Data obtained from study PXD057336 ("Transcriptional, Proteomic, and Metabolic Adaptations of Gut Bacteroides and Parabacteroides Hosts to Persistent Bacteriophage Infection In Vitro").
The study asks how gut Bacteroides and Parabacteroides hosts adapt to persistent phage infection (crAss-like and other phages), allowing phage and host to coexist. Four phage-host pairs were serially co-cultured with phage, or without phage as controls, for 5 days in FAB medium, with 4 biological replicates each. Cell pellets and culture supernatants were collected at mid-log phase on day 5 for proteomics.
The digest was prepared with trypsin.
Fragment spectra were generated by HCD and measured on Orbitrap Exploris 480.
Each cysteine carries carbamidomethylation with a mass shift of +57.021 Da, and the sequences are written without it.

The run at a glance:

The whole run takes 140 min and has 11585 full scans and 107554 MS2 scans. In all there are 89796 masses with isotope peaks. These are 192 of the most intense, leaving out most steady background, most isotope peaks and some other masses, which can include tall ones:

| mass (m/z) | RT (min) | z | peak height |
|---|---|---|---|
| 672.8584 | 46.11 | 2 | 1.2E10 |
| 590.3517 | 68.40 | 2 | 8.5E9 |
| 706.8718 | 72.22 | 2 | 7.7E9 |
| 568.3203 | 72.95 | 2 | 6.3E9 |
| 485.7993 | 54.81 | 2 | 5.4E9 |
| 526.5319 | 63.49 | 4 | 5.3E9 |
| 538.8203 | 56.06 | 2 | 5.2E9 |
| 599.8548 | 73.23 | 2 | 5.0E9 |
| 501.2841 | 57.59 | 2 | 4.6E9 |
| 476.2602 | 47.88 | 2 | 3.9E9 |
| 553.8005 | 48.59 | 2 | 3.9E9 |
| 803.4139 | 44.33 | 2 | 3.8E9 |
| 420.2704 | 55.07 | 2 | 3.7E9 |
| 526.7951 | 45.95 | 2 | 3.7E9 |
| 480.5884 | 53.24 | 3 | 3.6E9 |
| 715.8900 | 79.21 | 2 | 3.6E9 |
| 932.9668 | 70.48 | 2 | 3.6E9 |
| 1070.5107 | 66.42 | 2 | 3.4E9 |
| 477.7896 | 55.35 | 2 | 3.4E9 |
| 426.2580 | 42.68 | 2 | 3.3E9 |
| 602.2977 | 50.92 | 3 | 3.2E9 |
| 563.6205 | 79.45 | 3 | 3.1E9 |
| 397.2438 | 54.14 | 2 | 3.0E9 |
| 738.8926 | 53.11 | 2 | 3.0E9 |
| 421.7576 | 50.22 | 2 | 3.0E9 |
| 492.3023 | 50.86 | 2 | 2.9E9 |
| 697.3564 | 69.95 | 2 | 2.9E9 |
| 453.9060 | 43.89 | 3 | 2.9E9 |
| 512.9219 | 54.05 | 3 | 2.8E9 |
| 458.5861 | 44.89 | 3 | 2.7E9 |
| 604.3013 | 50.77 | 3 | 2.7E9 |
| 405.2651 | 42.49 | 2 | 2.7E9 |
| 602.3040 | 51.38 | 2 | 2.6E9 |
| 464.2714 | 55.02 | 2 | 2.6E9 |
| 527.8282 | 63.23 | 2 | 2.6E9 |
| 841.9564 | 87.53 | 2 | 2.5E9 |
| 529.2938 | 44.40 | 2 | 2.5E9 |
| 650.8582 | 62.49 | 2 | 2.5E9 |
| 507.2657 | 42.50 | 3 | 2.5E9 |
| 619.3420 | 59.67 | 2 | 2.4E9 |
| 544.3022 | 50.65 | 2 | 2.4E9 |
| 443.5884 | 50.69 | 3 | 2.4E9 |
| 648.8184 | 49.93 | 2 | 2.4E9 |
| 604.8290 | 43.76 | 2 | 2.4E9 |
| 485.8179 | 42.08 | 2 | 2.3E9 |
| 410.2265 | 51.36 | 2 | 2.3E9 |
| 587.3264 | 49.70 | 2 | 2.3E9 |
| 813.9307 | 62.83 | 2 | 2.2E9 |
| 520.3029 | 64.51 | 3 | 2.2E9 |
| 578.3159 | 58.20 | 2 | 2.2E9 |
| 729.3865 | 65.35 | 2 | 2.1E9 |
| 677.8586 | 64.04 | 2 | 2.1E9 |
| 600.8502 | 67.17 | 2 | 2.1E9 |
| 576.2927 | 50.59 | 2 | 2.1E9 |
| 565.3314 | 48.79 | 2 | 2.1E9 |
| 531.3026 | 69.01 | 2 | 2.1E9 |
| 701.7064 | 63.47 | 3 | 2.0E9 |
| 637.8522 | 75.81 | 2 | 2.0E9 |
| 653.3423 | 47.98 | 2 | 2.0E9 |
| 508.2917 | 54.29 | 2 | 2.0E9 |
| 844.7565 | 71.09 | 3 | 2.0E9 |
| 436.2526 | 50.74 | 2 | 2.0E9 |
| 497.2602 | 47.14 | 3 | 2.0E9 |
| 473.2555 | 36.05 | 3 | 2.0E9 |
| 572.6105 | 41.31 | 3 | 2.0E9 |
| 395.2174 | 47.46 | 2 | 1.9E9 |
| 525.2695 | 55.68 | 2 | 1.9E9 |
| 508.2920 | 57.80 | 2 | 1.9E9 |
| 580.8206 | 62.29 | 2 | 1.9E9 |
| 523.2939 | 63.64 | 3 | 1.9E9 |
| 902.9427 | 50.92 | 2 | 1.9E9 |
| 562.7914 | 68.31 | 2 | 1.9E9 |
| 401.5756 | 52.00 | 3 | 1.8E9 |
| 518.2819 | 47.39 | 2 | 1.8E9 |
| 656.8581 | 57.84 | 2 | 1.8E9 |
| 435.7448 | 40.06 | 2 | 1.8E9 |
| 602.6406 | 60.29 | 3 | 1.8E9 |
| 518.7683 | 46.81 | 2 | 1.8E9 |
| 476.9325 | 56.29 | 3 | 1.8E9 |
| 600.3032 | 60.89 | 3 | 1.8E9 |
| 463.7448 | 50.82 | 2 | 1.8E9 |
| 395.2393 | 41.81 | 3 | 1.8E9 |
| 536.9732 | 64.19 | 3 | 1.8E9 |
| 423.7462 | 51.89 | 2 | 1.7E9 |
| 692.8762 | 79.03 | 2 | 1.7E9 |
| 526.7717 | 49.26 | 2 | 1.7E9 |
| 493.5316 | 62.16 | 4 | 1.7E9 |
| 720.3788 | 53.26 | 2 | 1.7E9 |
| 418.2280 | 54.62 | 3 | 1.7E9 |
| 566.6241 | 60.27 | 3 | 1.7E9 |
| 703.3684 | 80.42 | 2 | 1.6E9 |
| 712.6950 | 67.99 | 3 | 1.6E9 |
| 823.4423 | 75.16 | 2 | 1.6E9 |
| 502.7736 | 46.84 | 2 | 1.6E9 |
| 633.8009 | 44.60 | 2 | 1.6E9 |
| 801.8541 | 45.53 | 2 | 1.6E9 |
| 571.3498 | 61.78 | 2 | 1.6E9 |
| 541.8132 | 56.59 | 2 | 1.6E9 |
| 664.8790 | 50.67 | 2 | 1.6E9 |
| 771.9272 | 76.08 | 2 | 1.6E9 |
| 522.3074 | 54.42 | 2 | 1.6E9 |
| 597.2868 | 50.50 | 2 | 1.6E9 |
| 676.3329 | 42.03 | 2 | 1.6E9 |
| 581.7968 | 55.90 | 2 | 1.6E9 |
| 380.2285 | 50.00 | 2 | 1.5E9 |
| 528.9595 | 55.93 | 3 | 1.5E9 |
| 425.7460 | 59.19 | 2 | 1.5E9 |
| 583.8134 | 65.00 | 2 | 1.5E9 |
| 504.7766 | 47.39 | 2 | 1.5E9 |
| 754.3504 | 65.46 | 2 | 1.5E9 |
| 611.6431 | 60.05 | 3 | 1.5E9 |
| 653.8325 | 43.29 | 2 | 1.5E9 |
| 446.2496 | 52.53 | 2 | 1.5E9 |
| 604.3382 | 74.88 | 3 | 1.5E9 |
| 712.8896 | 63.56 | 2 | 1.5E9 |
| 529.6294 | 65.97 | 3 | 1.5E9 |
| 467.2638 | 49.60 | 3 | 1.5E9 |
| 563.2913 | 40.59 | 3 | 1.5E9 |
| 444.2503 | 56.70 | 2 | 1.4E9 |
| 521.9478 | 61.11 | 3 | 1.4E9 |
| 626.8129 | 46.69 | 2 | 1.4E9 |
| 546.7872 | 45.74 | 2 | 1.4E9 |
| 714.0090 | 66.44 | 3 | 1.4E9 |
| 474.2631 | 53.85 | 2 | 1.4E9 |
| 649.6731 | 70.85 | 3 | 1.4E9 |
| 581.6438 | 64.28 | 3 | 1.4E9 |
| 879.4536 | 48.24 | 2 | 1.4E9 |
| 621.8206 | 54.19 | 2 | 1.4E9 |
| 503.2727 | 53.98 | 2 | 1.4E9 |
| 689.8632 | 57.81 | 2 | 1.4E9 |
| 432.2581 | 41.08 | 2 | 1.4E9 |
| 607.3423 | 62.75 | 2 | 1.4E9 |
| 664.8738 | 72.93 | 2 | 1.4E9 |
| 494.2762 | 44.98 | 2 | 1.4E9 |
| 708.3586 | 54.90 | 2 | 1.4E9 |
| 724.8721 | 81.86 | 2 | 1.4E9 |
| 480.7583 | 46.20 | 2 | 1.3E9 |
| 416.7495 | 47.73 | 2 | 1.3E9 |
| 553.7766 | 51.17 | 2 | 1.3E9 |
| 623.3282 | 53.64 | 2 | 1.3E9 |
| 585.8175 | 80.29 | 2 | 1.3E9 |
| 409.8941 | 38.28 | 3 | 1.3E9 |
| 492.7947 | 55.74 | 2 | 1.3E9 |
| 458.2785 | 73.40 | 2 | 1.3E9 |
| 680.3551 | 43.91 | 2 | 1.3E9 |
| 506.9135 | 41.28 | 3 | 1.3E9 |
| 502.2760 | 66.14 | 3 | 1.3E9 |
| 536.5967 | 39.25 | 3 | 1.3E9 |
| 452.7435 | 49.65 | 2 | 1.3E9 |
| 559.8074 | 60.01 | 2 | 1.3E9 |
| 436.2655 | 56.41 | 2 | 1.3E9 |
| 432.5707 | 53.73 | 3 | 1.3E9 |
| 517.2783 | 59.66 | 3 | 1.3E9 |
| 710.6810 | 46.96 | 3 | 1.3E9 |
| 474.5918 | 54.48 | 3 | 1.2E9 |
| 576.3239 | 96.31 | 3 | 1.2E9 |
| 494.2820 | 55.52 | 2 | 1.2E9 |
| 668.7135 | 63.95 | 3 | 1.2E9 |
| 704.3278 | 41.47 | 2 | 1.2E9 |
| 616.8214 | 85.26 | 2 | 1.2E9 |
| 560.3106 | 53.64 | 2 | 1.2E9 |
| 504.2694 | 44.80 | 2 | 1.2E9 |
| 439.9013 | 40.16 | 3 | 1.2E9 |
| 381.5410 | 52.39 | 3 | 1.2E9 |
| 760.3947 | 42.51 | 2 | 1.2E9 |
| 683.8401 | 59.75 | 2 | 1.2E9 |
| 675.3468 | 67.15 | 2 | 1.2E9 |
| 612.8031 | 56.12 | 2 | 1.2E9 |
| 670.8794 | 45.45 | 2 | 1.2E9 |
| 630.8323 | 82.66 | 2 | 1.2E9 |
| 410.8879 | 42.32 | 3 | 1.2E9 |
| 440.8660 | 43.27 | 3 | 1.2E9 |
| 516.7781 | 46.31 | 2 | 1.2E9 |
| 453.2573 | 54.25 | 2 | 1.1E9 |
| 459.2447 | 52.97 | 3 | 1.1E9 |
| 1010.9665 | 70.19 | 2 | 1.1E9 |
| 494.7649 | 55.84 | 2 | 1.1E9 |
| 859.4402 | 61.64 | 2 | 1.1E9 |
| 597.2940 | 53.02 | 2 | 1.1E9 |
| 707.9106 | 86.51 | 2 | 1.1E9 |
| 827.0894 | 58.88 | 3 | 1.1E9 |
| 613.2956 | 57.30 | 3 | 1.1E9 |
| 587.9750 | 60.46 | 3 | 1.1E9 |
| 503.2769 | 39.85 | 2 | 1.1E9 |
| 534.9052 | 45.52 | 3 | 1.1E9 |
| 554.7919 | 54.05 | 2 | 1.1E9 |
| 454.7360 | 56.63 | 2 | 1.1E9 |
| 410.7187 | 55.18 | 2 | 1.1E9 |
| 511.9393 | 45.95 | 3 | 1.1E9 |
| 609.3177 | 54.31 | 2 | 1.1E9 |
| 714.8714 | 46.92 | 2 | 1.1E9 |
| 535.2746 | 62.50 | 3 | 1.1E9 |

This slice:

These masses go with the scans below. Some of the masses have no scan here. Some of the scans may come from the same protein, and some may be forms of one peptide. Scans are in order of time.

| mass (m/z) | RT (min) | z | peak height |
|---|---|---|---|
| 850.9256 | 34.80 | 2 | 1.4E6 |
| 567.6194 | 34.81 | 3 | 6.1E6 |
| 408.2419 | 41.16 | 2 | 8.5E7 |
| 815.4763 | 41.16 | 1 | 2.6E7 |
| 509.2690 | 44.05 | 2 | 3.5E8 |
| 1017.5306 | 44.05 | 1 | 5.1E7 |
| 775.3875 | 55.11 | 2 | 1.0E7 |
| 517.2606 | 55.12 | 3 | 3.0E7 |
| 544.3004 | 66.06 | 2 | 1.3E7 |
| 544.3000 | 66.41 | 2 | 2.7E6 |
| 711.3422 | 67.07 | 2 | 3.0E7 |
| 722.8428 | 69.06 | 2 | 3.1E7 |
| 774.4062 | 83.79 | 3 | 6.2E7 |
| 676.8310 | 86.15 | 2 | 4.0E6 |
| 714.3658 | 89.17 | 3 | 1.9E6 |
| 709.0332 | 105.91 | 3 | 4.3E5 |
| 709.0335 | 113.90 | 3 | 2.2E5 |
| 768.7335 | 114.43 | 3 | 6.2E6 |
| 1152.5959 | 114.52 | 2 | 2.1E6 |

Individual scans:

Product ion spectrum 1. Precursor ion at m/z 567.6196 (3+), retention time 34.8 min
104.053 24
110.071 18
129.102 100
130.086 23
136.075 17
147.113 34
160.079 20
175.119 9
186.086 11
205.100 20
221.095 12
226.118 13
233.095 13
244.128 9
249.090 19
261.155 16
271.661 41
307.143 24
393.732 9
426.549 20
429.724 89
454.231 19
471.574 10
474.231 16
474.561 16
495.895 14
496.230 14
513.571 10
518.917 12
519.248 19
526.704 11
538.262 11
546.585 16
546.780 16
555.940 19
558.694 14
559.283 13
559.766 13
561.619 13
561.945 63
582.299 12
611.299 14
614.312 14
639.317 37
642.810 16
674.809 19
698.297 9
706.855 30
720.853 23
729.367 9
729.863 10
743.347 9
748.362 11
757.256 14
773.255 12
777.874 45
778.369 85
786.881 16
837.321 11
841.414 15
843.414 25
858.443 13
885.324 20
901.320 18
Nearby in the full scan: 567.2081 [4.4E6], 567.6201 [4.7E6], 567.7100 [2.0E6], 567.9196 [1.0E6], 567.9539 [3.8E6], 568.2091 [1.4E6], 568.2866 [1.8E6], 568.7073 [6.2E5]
Sequences that fit:
1. SRTELRDPHANYNK	99%
Protein: Neutral endopeptidase (pepO, A0A6N2V9W4, Bacteroides intestinalis)
What each peak is: 110.071 = H immonium, 129.102 = y1-18, 130.086 = y1-17, 136.075 = Y immonium, 147.113 = y1, 244.128 = y2-17, 261.155 = y2, 429.724 = b7^2, 474.231 = b4, 538.262 = y4, 546.780 = b9^2, 561.619 = precursor-18^3, 561.945 = precursor-17^3, 582.299 = b10^2, 614.312 = y10^2, 639.317 = b11^2, 720.853 = b12^2, 729.367 = y12^2, 729.863 = y12^2 13C, 777.874 = b13^2, 841.414 = b7-17, 843.414 = y7, 858.443 = b7

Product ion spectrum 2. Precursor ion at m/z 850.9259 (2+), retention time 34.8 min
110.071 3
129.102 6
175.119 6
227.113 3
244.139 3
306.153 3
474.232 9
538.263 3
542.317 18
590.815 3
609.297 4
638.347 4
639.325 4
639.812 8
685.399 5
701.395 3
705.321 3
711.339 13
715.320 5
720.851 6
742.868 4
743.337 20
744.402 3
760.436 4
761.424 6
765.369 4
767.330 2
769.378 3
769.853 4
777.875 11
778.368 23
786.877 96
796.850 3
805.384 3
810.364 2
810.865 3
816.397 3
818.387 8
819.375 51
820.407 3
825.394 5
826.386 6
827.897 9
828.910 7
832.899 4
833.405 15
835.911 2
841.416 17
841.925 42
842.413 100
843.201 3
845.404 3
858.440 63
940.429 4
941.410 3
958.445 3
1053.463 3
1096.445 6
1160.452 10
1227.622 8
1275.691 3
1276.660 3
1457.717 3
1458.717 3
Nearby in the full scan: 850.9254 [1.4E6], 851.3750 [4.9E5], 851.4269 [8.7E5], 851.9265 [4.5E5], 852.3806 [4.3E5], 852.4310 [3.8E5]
The same neutral mass as scan 1, at another charge and at about the same time. The peaks in common include that scan's b4, b7, b11^2, b12^2, b13^2 and y4.
Sequences that fit:
1. SRTELRDPHANYNK	99%
Protein: Neutral endopeptidase (pepO, A0A6N2V9W4, Bacteroides intestinalis)
What each peak is: 110.071 = H immonium, 129.102 = y1-18, 227.113 = b2-17, 244.139 = b2, 474.232 = b4, 538.263 = y4, 609.297 = y5, 639.325 = b11^2, 720.851 = b12^2, 777.875 = b13^2, 826.386 = y7-17, 841.416 = b7-17, 841.925 = precursor-18^2, 842.413 = precursor-17^2, 858.440 = b7, 940.429 = y8-18, 941.410 = y8-17, 958.445 = y8, 1227.622 = y10, 1457.717 = y12, 1458.717 = y12 13C

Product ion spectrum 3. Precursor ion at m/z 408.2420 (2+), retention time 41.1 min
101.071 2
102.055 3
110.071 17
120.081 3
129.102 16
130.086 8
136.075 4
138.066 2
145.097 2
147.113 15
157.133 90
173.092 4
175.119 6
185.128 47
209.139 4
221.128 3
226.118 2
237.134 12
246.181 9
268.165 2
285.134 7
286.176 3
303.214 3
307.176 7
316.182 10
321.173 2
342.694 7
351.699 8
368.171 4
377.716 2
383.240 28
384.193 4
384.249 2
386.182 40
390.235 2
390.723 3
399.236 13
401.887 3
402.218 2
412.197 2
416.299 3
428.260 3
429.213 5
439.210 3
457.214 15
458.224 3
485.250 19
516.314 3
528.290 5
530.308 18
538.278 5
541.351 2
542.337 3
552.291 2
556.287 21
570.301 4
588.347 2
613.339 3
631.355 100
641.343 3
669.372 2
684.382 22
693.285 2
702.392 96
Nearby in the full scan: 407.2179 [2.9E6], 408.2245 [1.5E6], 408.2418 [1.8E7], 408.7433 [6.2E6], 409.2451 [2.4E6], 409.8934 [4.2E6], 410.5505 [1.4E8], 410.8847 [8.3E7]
Sequences that fit:
1. LATFHVK	99%
Protein: Neutral endopeptidase (pepO, A0A6N2V9W4, Bacteroides intestinalis)
What each peak is: 110.071 = H immonium, 120.081 = F immonium, 129.102 = y1-18, 130.086 = y1-17, 145.097 = internal-AT-28, 147.113 = y1, 157.133 = a2, 173.092 = internal-AT, 185.128 = b2, 209.139 = internal-HV-28, 237.134 = internal-HV, 246.181 = y2, 268.165 = b3-18, 285.134 = internal-FH, 286.176 = b3, 307.176 = y5-18^2, 316.182 = y5^2, 342.694 = y6-18^2, 351.699 = y6^2, 368.171 = internal-TFH-18, 383.240 = y3, 386.182 = internal-TFH, 399.236 = precursor-18^2, 485.250 = internal-TFHV, 530.308 = y4, 552.291 = b5-18, 570.301 = b5, 613.339 = y5-18, 631.355 = y5, 669.372 = b6, 684.382 = y6-18, 702.392 = y6

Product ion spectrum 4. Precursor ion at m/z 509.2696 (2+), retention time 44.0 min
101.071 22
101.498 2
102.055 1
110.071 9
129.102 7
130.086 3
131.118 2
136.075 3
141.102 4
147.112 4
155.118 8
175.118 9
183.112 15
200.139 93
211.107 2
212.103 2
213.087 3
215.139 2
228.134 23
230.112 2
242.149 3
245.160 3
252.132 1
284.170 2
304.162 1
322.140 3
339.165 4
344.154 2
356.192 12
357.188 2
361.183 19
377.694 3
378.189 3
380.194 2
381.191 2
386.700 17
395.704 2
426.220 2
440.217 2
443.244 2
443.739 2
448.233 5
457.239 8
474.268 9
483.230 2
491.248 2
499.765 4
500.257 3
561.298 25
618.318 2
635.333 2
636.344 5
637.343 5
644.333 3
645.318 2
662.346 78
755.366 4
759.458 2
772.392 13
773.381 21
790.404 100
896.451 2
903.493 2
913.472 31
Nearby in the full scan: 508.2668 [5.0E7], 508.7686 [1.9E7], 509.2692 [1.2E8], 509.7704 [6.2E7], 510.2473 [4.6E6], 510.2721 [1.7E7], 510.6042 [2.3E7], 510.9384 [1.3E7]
Sequences that fit:
1. NLQTSLGER	99%
Protein: Neutral endopeptidase (pepO, A0A6N2V9W4, Bacteroides intestinalis)
What each peak is: 101.071 = Q immonium, 102.055 = E immonium, 175.118 = y1, 200.139 = a2, 211.107 = b2-17, 212.103 = internal-QT-18, 228.134 = b2, 230.112 = internal-QT, 242.149 = internal-LQ, 304.162 = y2, 339.165 = b3-17, 344.154 = y3-17, 356.192 = b3, 361.183 = y3, 386.700 = y7-18^2, 395.704 = y7^2, 440.217 = b4-17, 443.244 = y8-18^2, 443.739 = y8-17^2, 457.239 = b4, 474.268 = y4, 561.298 = y5, 644.333 = y6-18, 645.318 = y6-17, 662.346 = y6, 772.392 = y7-18, 773.381 = y7-17, 790.404 = y7, 903.493 = y8

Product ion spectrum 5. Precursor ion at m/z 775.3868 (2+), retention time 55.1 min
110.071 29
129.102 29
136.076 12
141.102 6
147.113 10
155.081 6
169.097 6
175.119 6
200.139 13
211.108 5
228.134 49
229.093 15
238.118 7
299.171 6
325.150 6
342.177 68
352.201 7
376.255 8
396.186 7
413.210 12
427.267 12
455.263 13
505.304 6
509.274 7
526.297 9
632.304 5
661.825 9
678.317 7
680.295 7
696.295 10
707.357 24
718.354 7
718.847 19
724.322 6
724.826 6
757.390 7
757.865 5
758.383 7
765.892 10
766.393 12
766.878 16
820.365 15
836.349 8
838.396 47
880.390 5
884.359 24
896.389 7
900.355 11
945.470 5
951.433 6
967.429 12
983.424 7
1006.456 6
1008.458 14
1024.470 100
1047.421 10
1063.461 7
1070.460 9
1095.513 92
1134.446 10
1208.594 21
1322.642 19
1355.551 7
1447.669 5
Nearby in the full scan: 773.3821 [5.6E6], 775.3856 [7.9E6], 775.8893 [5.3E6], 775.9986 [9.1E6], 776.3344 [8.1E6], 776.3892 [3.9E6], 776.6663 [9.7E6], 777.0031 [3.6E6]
Sequences that fit:
1. INNLAWMSDETKK	99%
Protein: Neutral endopeptidase (pepO, A0A6N2V9W4, Bacteroides intestinalis)
What each peak is: 129.102 = y1-18, 147.113 = y1, 200.139 = a2, 211.108 = b2-17, 228.134 = b2, 229.093 = internal-NN, 299.171 = internal-NLA, 325.150 = b3-17, 342.177 = b3, 376.255 = y3, 427.267 = a4, 455.263 = b4, 509.274 = b5-17, 526.297 = b5, 661.825 = y11^2, 707.357 = y6, 718.847 = y12^2, 766.878 = precursor-17^2, 838.396 = y7, 1006.456 = y8-18, 1024.470 = y8, 1095.513 = y9, 1208.594 = y10, 1322.642 = y11
Another precursor seems to contribute: TLHPDNM(ox)AAGPASYGMTDTM(ox)GR (3+, m/z 776.00): 175.119 = y1, 678.317 = b6, 696.295 = y6, 884.359 = y8, 896.389 = b8, 967.429 = b9, 1047.421 = y9

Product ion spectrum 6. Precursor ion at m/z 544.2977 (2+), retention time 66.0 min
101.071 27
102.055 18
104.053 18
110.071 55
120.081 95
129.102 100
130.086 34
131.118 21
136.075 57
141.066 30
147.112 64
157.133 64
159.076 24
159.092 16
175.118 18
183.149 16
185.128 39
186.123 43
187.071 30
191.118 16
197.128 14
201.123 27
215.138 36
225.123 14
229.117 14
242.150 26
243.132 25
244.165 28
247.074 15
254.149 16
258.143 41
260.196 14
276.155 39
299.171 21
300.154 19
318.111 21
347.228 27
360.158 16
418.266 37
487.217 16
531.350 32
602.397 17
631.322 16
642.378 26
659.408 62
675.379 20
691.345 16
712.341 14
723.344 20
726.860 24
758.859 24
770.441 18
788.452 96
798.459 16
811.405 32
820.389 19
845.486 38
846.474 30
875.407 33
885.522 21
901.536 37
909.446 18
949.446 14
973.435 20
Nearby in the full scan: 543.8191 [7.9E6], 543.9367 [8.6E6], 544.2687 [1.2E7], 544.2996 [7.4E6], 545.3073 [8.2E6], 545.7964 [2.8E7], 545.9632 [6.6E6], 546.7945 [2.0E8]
Sequences that fit:
1. ADLEQIASLK	90%
Protein: Neutral endopeptidase (pepO, A0A6N2V9W4, Bacteroides intestinalis)
What each peak is: 101.071 = Q immonium, 102.055 = E immonium, 129.102 = y1-18, 130.086 = y1-17, 147.112 = y1, 159.076 = a2, 187.071 = b2, 260.196 = y2, 300.154 = b3, 347.228 = y3, 418.266 = y4, 531.350 = y5, 642.378 = y6-17, 659.408 = y6, 770.441 = y7-18, 788.452 = y7, 901.536 = y8

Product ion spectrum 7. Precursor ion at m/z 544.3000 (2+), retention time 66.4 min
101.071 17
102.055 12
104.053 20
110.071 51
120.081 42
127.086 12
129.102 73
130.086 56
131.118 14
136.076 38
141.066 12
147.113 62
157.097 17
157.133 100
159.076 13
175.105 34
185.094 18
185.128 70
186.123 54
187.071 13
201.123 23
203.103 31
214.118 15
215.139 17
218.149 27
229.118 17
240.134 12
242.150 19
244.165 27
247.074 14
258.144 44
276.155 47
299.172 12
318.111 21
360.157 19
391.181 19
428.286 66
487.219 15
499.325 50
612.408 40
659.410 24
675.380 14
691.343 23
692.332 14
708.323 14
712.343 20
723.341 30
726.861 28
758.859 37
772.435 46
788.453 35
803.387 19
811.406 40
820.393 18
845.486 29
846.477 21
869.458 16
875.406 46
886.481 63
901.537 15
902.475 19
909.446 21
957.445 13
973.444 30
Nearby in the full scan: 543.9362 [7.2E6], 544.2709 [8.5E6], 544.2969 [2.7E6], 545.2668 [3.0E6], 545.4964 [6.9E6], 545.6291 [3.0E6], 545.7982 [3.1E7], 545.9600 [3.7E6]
Same precursor as scan 6 and at about the same time. Recurring here: scan 6's b2, y1, y6, y7 and y8.
Sequences that fit:
1. ADLEQIASLK	90%
Protein: Neutral endopeptidase (pepO, A0A6N2V9W4, Bacteroides intestinalis)
What each peak is: 101.071 = Q immonium, 102.055 = E immonium, 129.102 = y1-18, 130.086 = y1-17, 147.113 = y1, 159.076 = a2, 187.071 = b2, 659.410 = y6, 788.453 = y7, 901.537 = y8

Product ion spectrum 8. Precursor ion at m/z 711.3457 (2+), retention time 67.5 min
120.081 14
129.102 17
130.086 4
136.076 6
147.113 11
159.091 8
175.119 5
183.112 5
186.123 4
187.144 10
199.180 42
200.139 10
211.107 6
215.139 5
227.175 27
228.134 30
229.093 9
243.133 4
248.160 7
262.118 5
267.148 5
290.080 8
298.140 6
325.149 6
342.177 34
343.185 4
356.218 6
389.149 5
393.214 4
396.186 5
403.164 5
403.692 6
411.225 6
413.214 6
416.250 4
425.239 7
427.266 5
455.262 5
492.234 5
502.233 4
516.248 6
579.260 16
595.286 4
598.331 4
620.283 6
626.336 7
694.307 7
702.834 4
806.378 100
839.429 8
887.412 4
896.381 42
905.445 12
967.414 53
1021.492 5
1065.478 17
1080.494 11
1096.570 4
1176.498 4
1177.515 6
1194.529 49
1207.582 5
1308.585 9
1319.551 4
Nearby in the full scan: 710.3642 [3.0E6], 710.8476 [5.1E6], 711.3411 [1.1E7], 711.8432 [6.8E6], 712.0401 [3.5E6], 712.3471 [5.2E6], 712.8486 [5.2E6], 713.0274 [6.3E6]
Against scan 5, this peptide measures about 128.08 Da lighter. Shared peaks include scan 5's b2, b3, b4 and y1. Shifted by that mass: scan 5's y8 to 896.381 (y7 here), y9 to 967.414 (y8 here), y10 to 1080.494 (y9 here).
Sequences that fit:
1. INNLAWMSDETK	90%
Protein: Neutral endopeptidase (pepO, A0A6N2V9W4, Bacteroides intestinalis)
What each peak is: 129.102 = y1-18, 130.086 = y1-17, 147.113 = y1, 159.091 = W immonium, 200.139 = a2, 211.107 = b2-17, 228.134 = b2, 229.093 = internal-NN, 248.160 = y2, 325.149 = b3-17, 342.177 = b3, 413.214 = internal-NNLA, 427.266 = a4, 455.262 = b4, 492.234 = y4, 579.260 = y5, 702.834 = precursor-17^2, 896.381 = y7, 967.414 = y8, 1080.494 = y9, 1177.515 = y10-17, 1308.585 = y11
Another precursor seems to contribute: IIECVPNFSEGR (2+, m/z 710.85): 175.119 = y1, 227.175 = b2, 356.218 = b3, 516.248 = b4, 595.286 = y5, 806.378 = y7, 905.445 = y8, 1065.478 = y9

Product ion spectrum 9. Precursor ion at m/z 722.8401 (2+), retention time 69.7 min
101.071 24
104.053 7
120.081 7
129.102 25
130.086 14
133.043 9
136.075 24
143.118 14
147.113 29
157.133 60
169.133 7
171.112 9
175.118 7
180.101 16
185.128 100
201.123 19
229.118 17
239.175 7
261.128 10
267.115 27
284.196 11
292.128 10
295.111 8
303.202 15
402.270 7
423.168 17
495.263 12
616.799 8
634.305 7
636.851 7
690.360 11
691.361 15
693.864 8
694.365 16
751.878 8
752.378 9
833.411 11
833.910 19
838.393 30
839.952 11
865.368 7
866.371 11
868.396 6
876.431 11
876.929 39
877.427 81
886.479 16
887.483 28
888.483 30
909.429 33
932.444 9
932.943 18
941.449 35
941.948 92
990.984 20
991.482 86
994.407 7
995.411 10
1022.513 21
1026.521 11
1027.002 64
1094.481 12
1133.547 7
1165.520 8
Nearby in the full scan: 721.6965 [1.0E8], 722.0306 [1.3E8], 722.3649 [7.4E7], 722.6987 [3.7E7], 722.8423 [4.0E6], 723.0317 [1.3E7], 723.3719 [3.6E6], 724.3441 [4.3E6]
Sequences that fit:
1. MYQLAGFDEATAK	99%
Protein: Neutral endopeptidase (pepO, A0A6N2V9W4, Bacteroides intestinalis)
What each peak is: 101.071 = Q immonium, 104.053 = M immonium, 120.081 = F immonium, 129.102 = y1-18, 130.086 = y1-17, 136.075 = Y immonium, 147.113 = y1, 201.123 = y2-17, 267.115 = a2, 295.111 = b2, 423.168 = b3, 634.305 = y6, 838.393 = y8, 909.429 = y9, 1022.513 = y10, 1133.547 = y11-17
Another precursor seems to contribute: IAVESYDDRIDPVGACVGVK (3+, m/z 721.70): 185.128 = b2, 284.196 = b3, 303.202 = y3, 402.270 = y4, 690.360 = y7, 886.479 = y9

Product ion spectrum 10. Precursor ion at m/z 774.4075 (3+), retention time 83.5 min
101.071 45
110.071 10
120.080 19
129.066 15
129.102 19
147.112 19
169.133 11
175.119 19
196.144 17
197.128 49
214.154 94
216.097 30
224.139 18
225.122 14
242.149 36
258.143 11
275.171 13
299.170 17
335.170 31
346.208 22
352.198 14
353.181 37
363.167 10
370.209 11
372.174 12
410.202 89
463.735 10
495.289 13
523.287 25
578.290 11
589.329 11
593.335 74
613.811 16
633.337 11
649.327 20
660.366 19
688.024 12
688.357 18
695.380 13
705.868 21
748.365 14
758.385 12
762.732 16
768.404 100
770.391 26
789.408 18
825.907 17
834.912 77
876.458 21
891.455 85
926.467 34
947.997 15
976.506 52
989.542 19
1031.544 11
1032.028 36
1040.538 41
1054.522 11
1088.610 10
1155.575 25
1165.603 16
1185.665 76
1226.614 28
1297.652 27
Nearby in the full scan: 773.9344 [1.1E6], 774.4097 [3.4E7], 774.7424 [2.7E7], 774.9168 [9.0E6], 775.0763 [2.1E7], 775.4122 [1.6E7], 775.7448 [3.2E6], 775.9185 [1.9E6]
Sequences that fit:
1. QIQGLIEELAATQHEAGSVAQK	99%
Protein: Neutral endopeptidase (pepO, A0A6N2V9W4, Bacteroides intestinalis)
What each peak is: 101.071 = a1, 110.071 = H immonium, 129.066 = internal-AG, 129.102 = y1-18, 147.112 = y1, 214.154 = a2, 224.139 = b2-18, 225.122 = b2-17, 242.149 = b2, 258.143 = y2-17, 275.171 = y2, 299.170 = internal-IQG, 346.208 = y3, 352.198 = b3-18, 353.181 = b3-17, 370.209 = b3, 372.174 = internal-IEE, 410.202 = b4-17, 463.735 = y9^2, 523.287 = b5-17, 578.290 = y11^2, 589.329 = y6, 613.811 = y12^2, 649.327 = y13^2, 660.366 = y7, 705.868 = y14^2, 768.404 = precursor-18^3, 770.391 = y15^2, 789.408 = y8, 825.907 = y16-18^2, 834.912 = y16^2, 891.455 = y17^2, 926.467 = y9, 947.997 = y18^2, 976.506 = y19^2, 1032.028 = y20-17^2, 1040.538 = y20^2, 1054.522 = y10, 1155.575 = y11, 1226.614 = y12, 1297.652 = y13
Another precursor seems to contribute: SAGFPVIKDLMVDR (2+, m/z 774.42): 175.119 = y1, 216.097 = b3, 363.167 = b4, 633.337 = y5, 748.365 = y6, 876.458 = y7, 989.542 = y8, 1088.610 = y9, 1185.665 = y10

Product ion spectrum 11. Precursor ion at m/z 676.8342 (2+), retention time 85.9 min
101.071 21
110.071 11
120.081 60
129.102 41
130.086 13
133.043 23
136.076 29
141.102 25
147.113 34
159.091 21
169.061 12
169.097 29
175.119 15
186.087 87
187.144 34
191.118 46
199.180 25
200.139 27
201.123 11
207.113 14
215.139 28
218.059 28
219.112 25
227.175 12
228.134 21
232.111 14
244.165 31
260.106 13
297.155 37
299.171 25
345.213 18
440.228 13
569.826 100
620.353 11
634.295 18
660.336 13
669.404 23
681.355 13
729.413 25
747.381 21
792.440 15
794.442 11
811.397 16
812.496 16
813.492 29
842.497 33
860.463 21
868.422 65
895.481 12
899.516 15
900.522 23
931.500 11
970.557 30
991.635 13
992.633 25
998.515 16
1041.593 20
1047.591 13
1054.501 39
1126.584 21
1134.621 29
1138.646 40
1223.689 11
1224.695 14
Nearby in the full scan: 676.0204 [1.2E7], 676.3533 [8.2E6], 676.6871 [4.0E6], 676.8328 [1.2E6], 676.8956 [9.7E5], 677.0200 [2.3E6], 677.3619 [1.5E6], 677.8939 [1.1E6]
Sequences that fit:
1. ANLWGYAEMVAK	90%
Protein: Neutral endopeptidase (pepO, A0A6N2V9W4, Bacteroides intestinalis)
What each peak is: 129.102 = y1-18, 130.086 = y1-17, 136.076 = Y immonium, 147.113 = y1, 159.091 = W immonium, 169.061 = b2-17, 186.087 = b2, 200.139 = y2-18, 201.123 = y2-17, 299.171 = b3, 811.397 = y7, 868.422 = y8, 1054.501 = y9

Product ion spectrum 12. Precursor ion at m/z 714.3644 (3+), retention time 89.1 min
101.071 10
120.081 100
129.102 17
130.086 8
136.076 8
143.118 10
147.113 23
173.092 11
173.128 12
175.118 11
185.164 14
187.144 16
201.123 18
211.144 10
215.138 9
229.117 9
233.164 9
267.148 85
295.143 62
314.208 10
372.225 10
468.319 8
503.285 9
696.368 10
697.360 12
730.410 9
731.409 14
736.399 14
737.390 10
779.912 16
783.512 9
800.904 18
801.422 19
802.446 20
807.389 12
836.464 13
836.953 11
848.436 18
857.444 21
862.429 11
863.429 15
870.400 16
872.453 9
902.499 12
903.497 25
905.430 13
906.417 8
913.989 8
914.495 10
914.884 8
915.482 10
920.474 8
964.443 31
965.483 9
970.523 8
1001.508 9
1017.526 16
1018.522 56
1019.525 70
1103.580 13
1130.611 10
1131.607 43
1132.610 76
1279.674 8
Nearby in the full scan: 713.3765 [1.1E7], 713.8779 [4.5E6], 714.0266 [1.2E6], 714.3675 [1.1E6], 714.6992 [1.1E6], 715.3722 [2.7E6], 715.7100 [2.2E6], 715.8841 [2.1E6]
Sequences that fit:
1. TAVSVVSSALGEAVGQM(ox)YVEK	60%
Protein: Neutral endopeptidase (pepO, A0A6N2V9W4, Bacteroides intestinalis), if the peptide is right
What each peak is: 101.071 = Q immonium, 129.102 = y1-18, 130.086 = y1-17, 136.076 = Y immonium, 147.113 = y1, 173.092 = b2, 802.446 = b9, 870.400 = y7
Another precursor seems to contribute: FFIDTANLDQIK (2+, m/z 712.87): 295.143 = b2, 503.285 = y4, 730.410 = y6, 902.499 = y8, 1017.526 = y9, 1130.611 = y10

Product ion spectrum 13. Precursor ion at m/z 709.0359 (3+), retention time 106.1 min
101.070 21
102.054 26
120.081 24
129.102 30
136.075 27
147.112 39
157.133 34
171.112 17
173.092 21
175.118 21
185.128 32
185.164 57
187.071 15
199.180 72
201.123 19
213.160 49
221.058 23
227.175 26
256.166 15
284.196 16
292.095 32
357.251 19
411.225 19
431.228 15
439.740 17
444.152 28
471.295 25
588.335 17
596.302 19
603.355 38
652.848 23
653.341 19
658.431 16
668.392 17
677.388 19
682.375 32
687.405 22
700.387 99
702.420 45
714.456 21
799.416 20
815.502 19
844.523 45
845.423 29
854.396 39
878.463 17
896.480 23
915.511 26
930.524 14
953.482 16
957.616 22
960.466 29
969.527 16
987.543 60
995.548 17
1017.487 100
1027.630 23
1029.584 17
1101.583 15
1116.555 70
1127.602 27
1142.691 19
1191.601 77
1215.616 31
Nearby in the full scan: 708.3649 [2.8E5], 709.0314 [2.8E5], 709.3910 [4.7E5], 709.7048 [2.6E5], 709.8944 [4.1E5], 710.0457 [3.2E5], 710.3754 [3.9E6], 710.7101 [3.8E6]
Sequences that fit:
1. TAVSVVSSALGEAVGQMYVEK	90%
Protein: Neutral endopeptidase (pepO, A0A6N2V9W4, Bacteroides intestinalis)
What each peak is: 101.070 = Q immonium, 102.054 = E immonium, 129.102 = y1-18, 136.075 = Y immonium, 147.112 = y1, 173.092 = b2, 653.341 = y12-18^2, 854.396 = y7, 915.511 = b10, 953.482 = y8, 1101.583 = b12

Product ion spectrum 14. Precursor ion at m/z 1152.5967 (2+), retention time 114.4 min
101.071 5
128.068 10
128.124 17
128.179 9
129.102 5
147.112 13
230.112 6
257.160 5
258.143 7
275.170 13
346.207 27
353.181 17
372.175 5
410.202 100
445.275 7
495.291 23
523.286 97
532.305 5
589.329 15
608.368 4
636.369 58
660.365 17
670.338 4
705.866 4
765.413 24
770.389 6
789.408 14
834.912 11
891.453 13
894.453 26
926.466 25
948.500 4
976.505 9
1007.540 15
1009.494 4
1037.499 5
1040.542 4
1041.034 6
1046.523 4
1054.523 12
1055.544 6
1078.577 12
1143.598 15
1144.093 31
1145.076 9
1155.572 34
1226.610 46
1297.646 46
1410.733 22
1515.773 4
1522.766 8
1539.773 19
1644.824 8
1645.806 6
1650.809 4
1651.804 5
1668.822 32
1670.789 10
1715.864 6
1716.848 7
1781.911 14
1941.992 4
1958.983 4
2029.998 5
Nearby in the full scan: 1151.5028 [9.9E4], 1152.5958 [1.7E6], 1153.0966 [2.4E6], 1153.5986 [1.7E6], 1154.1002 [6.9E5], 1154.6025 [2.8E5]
Against scan 10, this peptide measures about 17.02 Da lighter. The peaks in common include that scan's y12, y13, y14^2, y15^2, y16^2, y17^2, y19^2 and y20^2. Shifted by that mass: scan 10's b3 to 353.181.
Sequences that fit:
1. (pyro)-QIQGLIEELAATQHEAGSVAQK	99%
Protein: Neutral endopeptidase (pepO, A0A6N2V9W4, Bacteroides intestinalis)
What each peak is: 101.071 = Q immonium, 129.102 = y1-18, 147.112 = y1, 230.112 = internal-TQ, 257.160 = y2-18, 258.143 = y2-17, 275.170 = y2, 346.207 = y3, 353.181 = b3, 372.175 = internal-IEE, 410.202 = b4, 445.275 = y4, 495.291 = a5, 523.286 = b5, 532.305 = y5, 589.329 = y6, 636.369 = b6, 660.365 = y7, 705.866 = y14^2, 765.413 = b7, 770.389 = y15^2, 789.408 = y8, 834.912 = y16^2, 891.453 = y17^2, 894.453 = b8, 926.466 = y9, 976.505 = y19^2, 1007.540 = b9, 1037.499 = y10-17, 1040.542 = y20^2, 1054.523 = y10, 1078.577 = b10, 1155.572 = y11, 1226.610 = y12, 1297.646 = y13, 1410.733 = y14, 1515.773 = b14, 1539.773 = y15, 1644.824 = b15, 1650.809 = y16-18, 1651.804 = y16-18 13C, 1668.822 = y16, 1715.864 = b16, 1781.911 = y17, 1958.983 = b19, 2029.998 = b20

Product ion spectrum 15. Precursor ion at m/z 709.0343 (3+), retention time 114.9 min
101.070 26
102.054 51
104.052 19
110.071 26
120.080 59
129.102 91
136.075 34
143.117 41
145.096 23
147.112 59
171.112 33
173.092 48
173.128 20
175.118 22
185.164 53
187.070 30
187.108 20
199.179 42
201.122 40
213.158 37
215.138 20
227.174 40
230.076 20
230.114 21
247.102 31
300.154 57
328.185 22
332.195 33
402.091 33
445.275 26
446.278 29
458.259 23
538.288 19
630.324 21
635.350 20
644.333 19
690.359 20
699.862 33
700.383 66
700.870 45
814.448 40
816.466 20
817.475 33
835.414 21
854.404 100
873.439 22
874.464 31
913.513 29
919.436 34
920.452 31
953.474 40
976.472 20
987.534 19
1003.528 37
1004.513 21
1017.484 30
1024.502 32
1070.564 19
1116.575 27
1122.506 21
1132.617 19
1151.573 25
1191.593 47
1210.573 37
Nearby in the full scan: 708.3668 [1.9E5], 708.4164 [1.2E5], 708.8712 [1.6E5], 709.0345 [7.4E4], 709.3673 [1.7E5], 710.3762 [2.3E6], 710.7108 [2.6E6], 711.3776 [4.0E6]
Same precursor as scan 13, but 9 min later. Recurring here: scan 13's b2, y1, y7 and y8.
Sequences that fit:
1. TAVSVVSSALGEAVGQMYVEK	90%
Protein: Neutral endopeptidase (pepO, A0A6N2V9W4, Bacteroides intestinalis)
What each peak is: 101.070 = Q immonium, 102.054 = E immonium, 104.052 = M immonium, 129.102 = y1-18, 136.075 = Y immonium, 145.096 = a2, 147.112 = y1, 173.092 = b2, 300.154 = internal-LGE, 458.259 = b5, 538.288 = y4, 854.404 = y7, 953.474 = y8, 1024.502 = y9, 1210.573 = y11

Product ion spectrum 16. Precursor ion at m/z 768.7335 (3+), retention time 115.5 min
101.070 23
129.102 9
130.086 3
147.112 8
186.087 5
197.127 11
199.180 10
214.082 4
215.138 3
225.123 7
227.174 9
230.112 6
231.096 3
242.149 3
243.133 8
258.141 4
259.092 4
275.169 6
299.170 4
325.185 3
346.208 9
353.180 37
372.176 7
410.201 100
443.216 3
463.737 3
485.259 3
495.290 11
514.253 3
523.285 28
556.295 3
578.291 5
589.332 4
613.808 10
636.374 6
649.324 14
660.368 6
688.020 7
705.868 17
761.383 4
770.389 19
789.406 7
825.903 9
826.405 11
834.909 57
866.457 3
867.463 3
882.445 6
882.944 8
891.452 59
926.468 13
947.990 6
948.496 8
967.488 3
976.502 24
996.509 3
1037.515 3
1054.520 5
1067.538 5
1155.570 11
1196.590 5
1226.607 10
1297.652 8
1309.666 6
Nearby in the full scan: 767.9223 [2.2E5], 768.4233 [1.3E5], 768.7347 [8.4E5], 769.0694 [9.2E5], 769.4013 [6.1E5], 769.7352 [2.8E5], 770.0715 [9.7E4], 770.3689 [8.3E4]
The same neutral mass as scan 14, at another charge. Recurring here: that scan's y11, y12, y13, y14^2, y15^2, y16^2, y17^2 and y19^2.
Sequences that fit:
1. (pyro)-QIQGLIEELAATQHEAGSVAQK	99%
Protein: Neutral endopeptidase (pepO, A0A6N2V9W4, Bacteroides intestinalis)
What each peak is: 101.070 = Q immonium, 129.102 = y1-18, 130.086 = y1-17, 147.112 = y1, 186.087 = internal-QG, 197.127 = a2, 199.180 = internal-LI-28, 215.138 = internal-IE-28, 225.123 = b2, 227.174 = internal-LI, 230.112 = internal-TQ, 231.096 = internal-EE-28, 242.149 = internal-IQ, 243.133 = internal-IE, 258.141 = y2-17, 259.092 = internal-EE, 275.169 = y2, 299.170 = internal-IQG, 325.185 = a3, 346.208 = y3, 353.180 = b3, 372.176 = internal-IEE, 410.201 = b4, 463.737 = y9^2, 485.259 = internal-LIEE, 495.290 = a5, 523.285 = b5, 578.291 = y11^2, 589.332 = y6, 613.808 = y12^2, 636.374 = b6, 649.324 = y13^2, 660.368 = y7, 705.868 = y14^2, 761.383 = y15-18^2, 770.389 = y15^2, 789.406 = y8, 825.903 = y16-18^2, 826.405 = y16-17^2, 834.909 = y16^2, 882.445 = y17-18^2, 882.944 = y17-17^2, 891.452 = y17^2, 926.468 = y9, 947.990 = y18^2, 948.496 = y18^2 13C, 967.488 = y19-18^2, 976.502 = y19^2, 1054.520 = y10, 1155.570 = y11, 1226.607 = y12, 1297.652 = y13

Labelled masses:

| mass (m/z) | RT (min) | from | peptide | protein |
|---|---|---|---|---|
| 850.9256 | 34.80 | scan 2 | SRTELRDPHANYNK | pepO |
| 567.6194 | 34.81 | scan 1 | SRTELRDPHANYNK | pepO |
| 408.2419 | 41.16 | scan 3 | LATFHVK | pepO |
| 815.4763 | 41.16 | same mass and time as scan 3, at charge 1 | LATFHVK | pepO |
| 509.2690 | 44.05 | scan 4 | NLQTSLGER | pepO |
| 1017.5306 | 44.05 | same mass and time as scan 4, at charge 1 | NLQTSLGER | pepO |
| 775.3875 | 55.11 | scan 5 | INNLAWMSDETKK | pepO |
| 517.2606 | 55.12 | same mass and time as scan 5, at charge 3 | INNLAWMSDETKK | pepO |
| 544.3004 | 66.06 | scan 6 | ADLEQIASLK | pepO |
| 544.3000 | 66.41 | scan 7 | ADLEQIASLK | pepO |
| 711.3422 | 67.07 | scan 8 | INNLAWMSDETK | pepO |
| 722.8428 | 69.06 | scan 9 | MYQLAGFDEATAK | pepO |
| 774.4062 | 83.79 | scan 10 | QIQGLIEELAATQHEAGSVAQK | pepO |
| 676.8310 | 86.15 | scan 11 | ANLWGYAEMVAK | pepO |
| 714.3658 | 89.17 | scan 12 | TAVSVVSSALGEAVGQM(ox)YVEK (uncertain) | pepO, if the peptide is right |
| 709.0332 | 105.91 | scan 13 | TAVSVVSSALGEAVGQMYVEK | pepO |
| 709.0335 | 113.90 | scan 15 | TAVSVVSSALGEAVGQMYVEK | pepO |
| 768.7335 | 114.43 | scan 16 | (pyro)-QIQGLIEELAATQHEAGSVAQK | pepO |
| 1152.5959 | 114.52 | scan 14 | (pyro)-QIQGLIEELAATQHEAGSVAQK | pepO |

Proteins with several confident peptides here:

- Scans 1, 2, 3, 4, 5, 6, 7, 8, 9, 10, 11, 13, 14, 15 and 16: 10 peptides of Neutral endopeptidase (pepO, A0A6N2V9W4, Bacteroides intestinalis). These scans cover residues 81-102, 126-135, 208-220, 239-252, 349-369, 385-406, 412-418 and 445-456 of its 678 residues. Scan 12 may belong here too.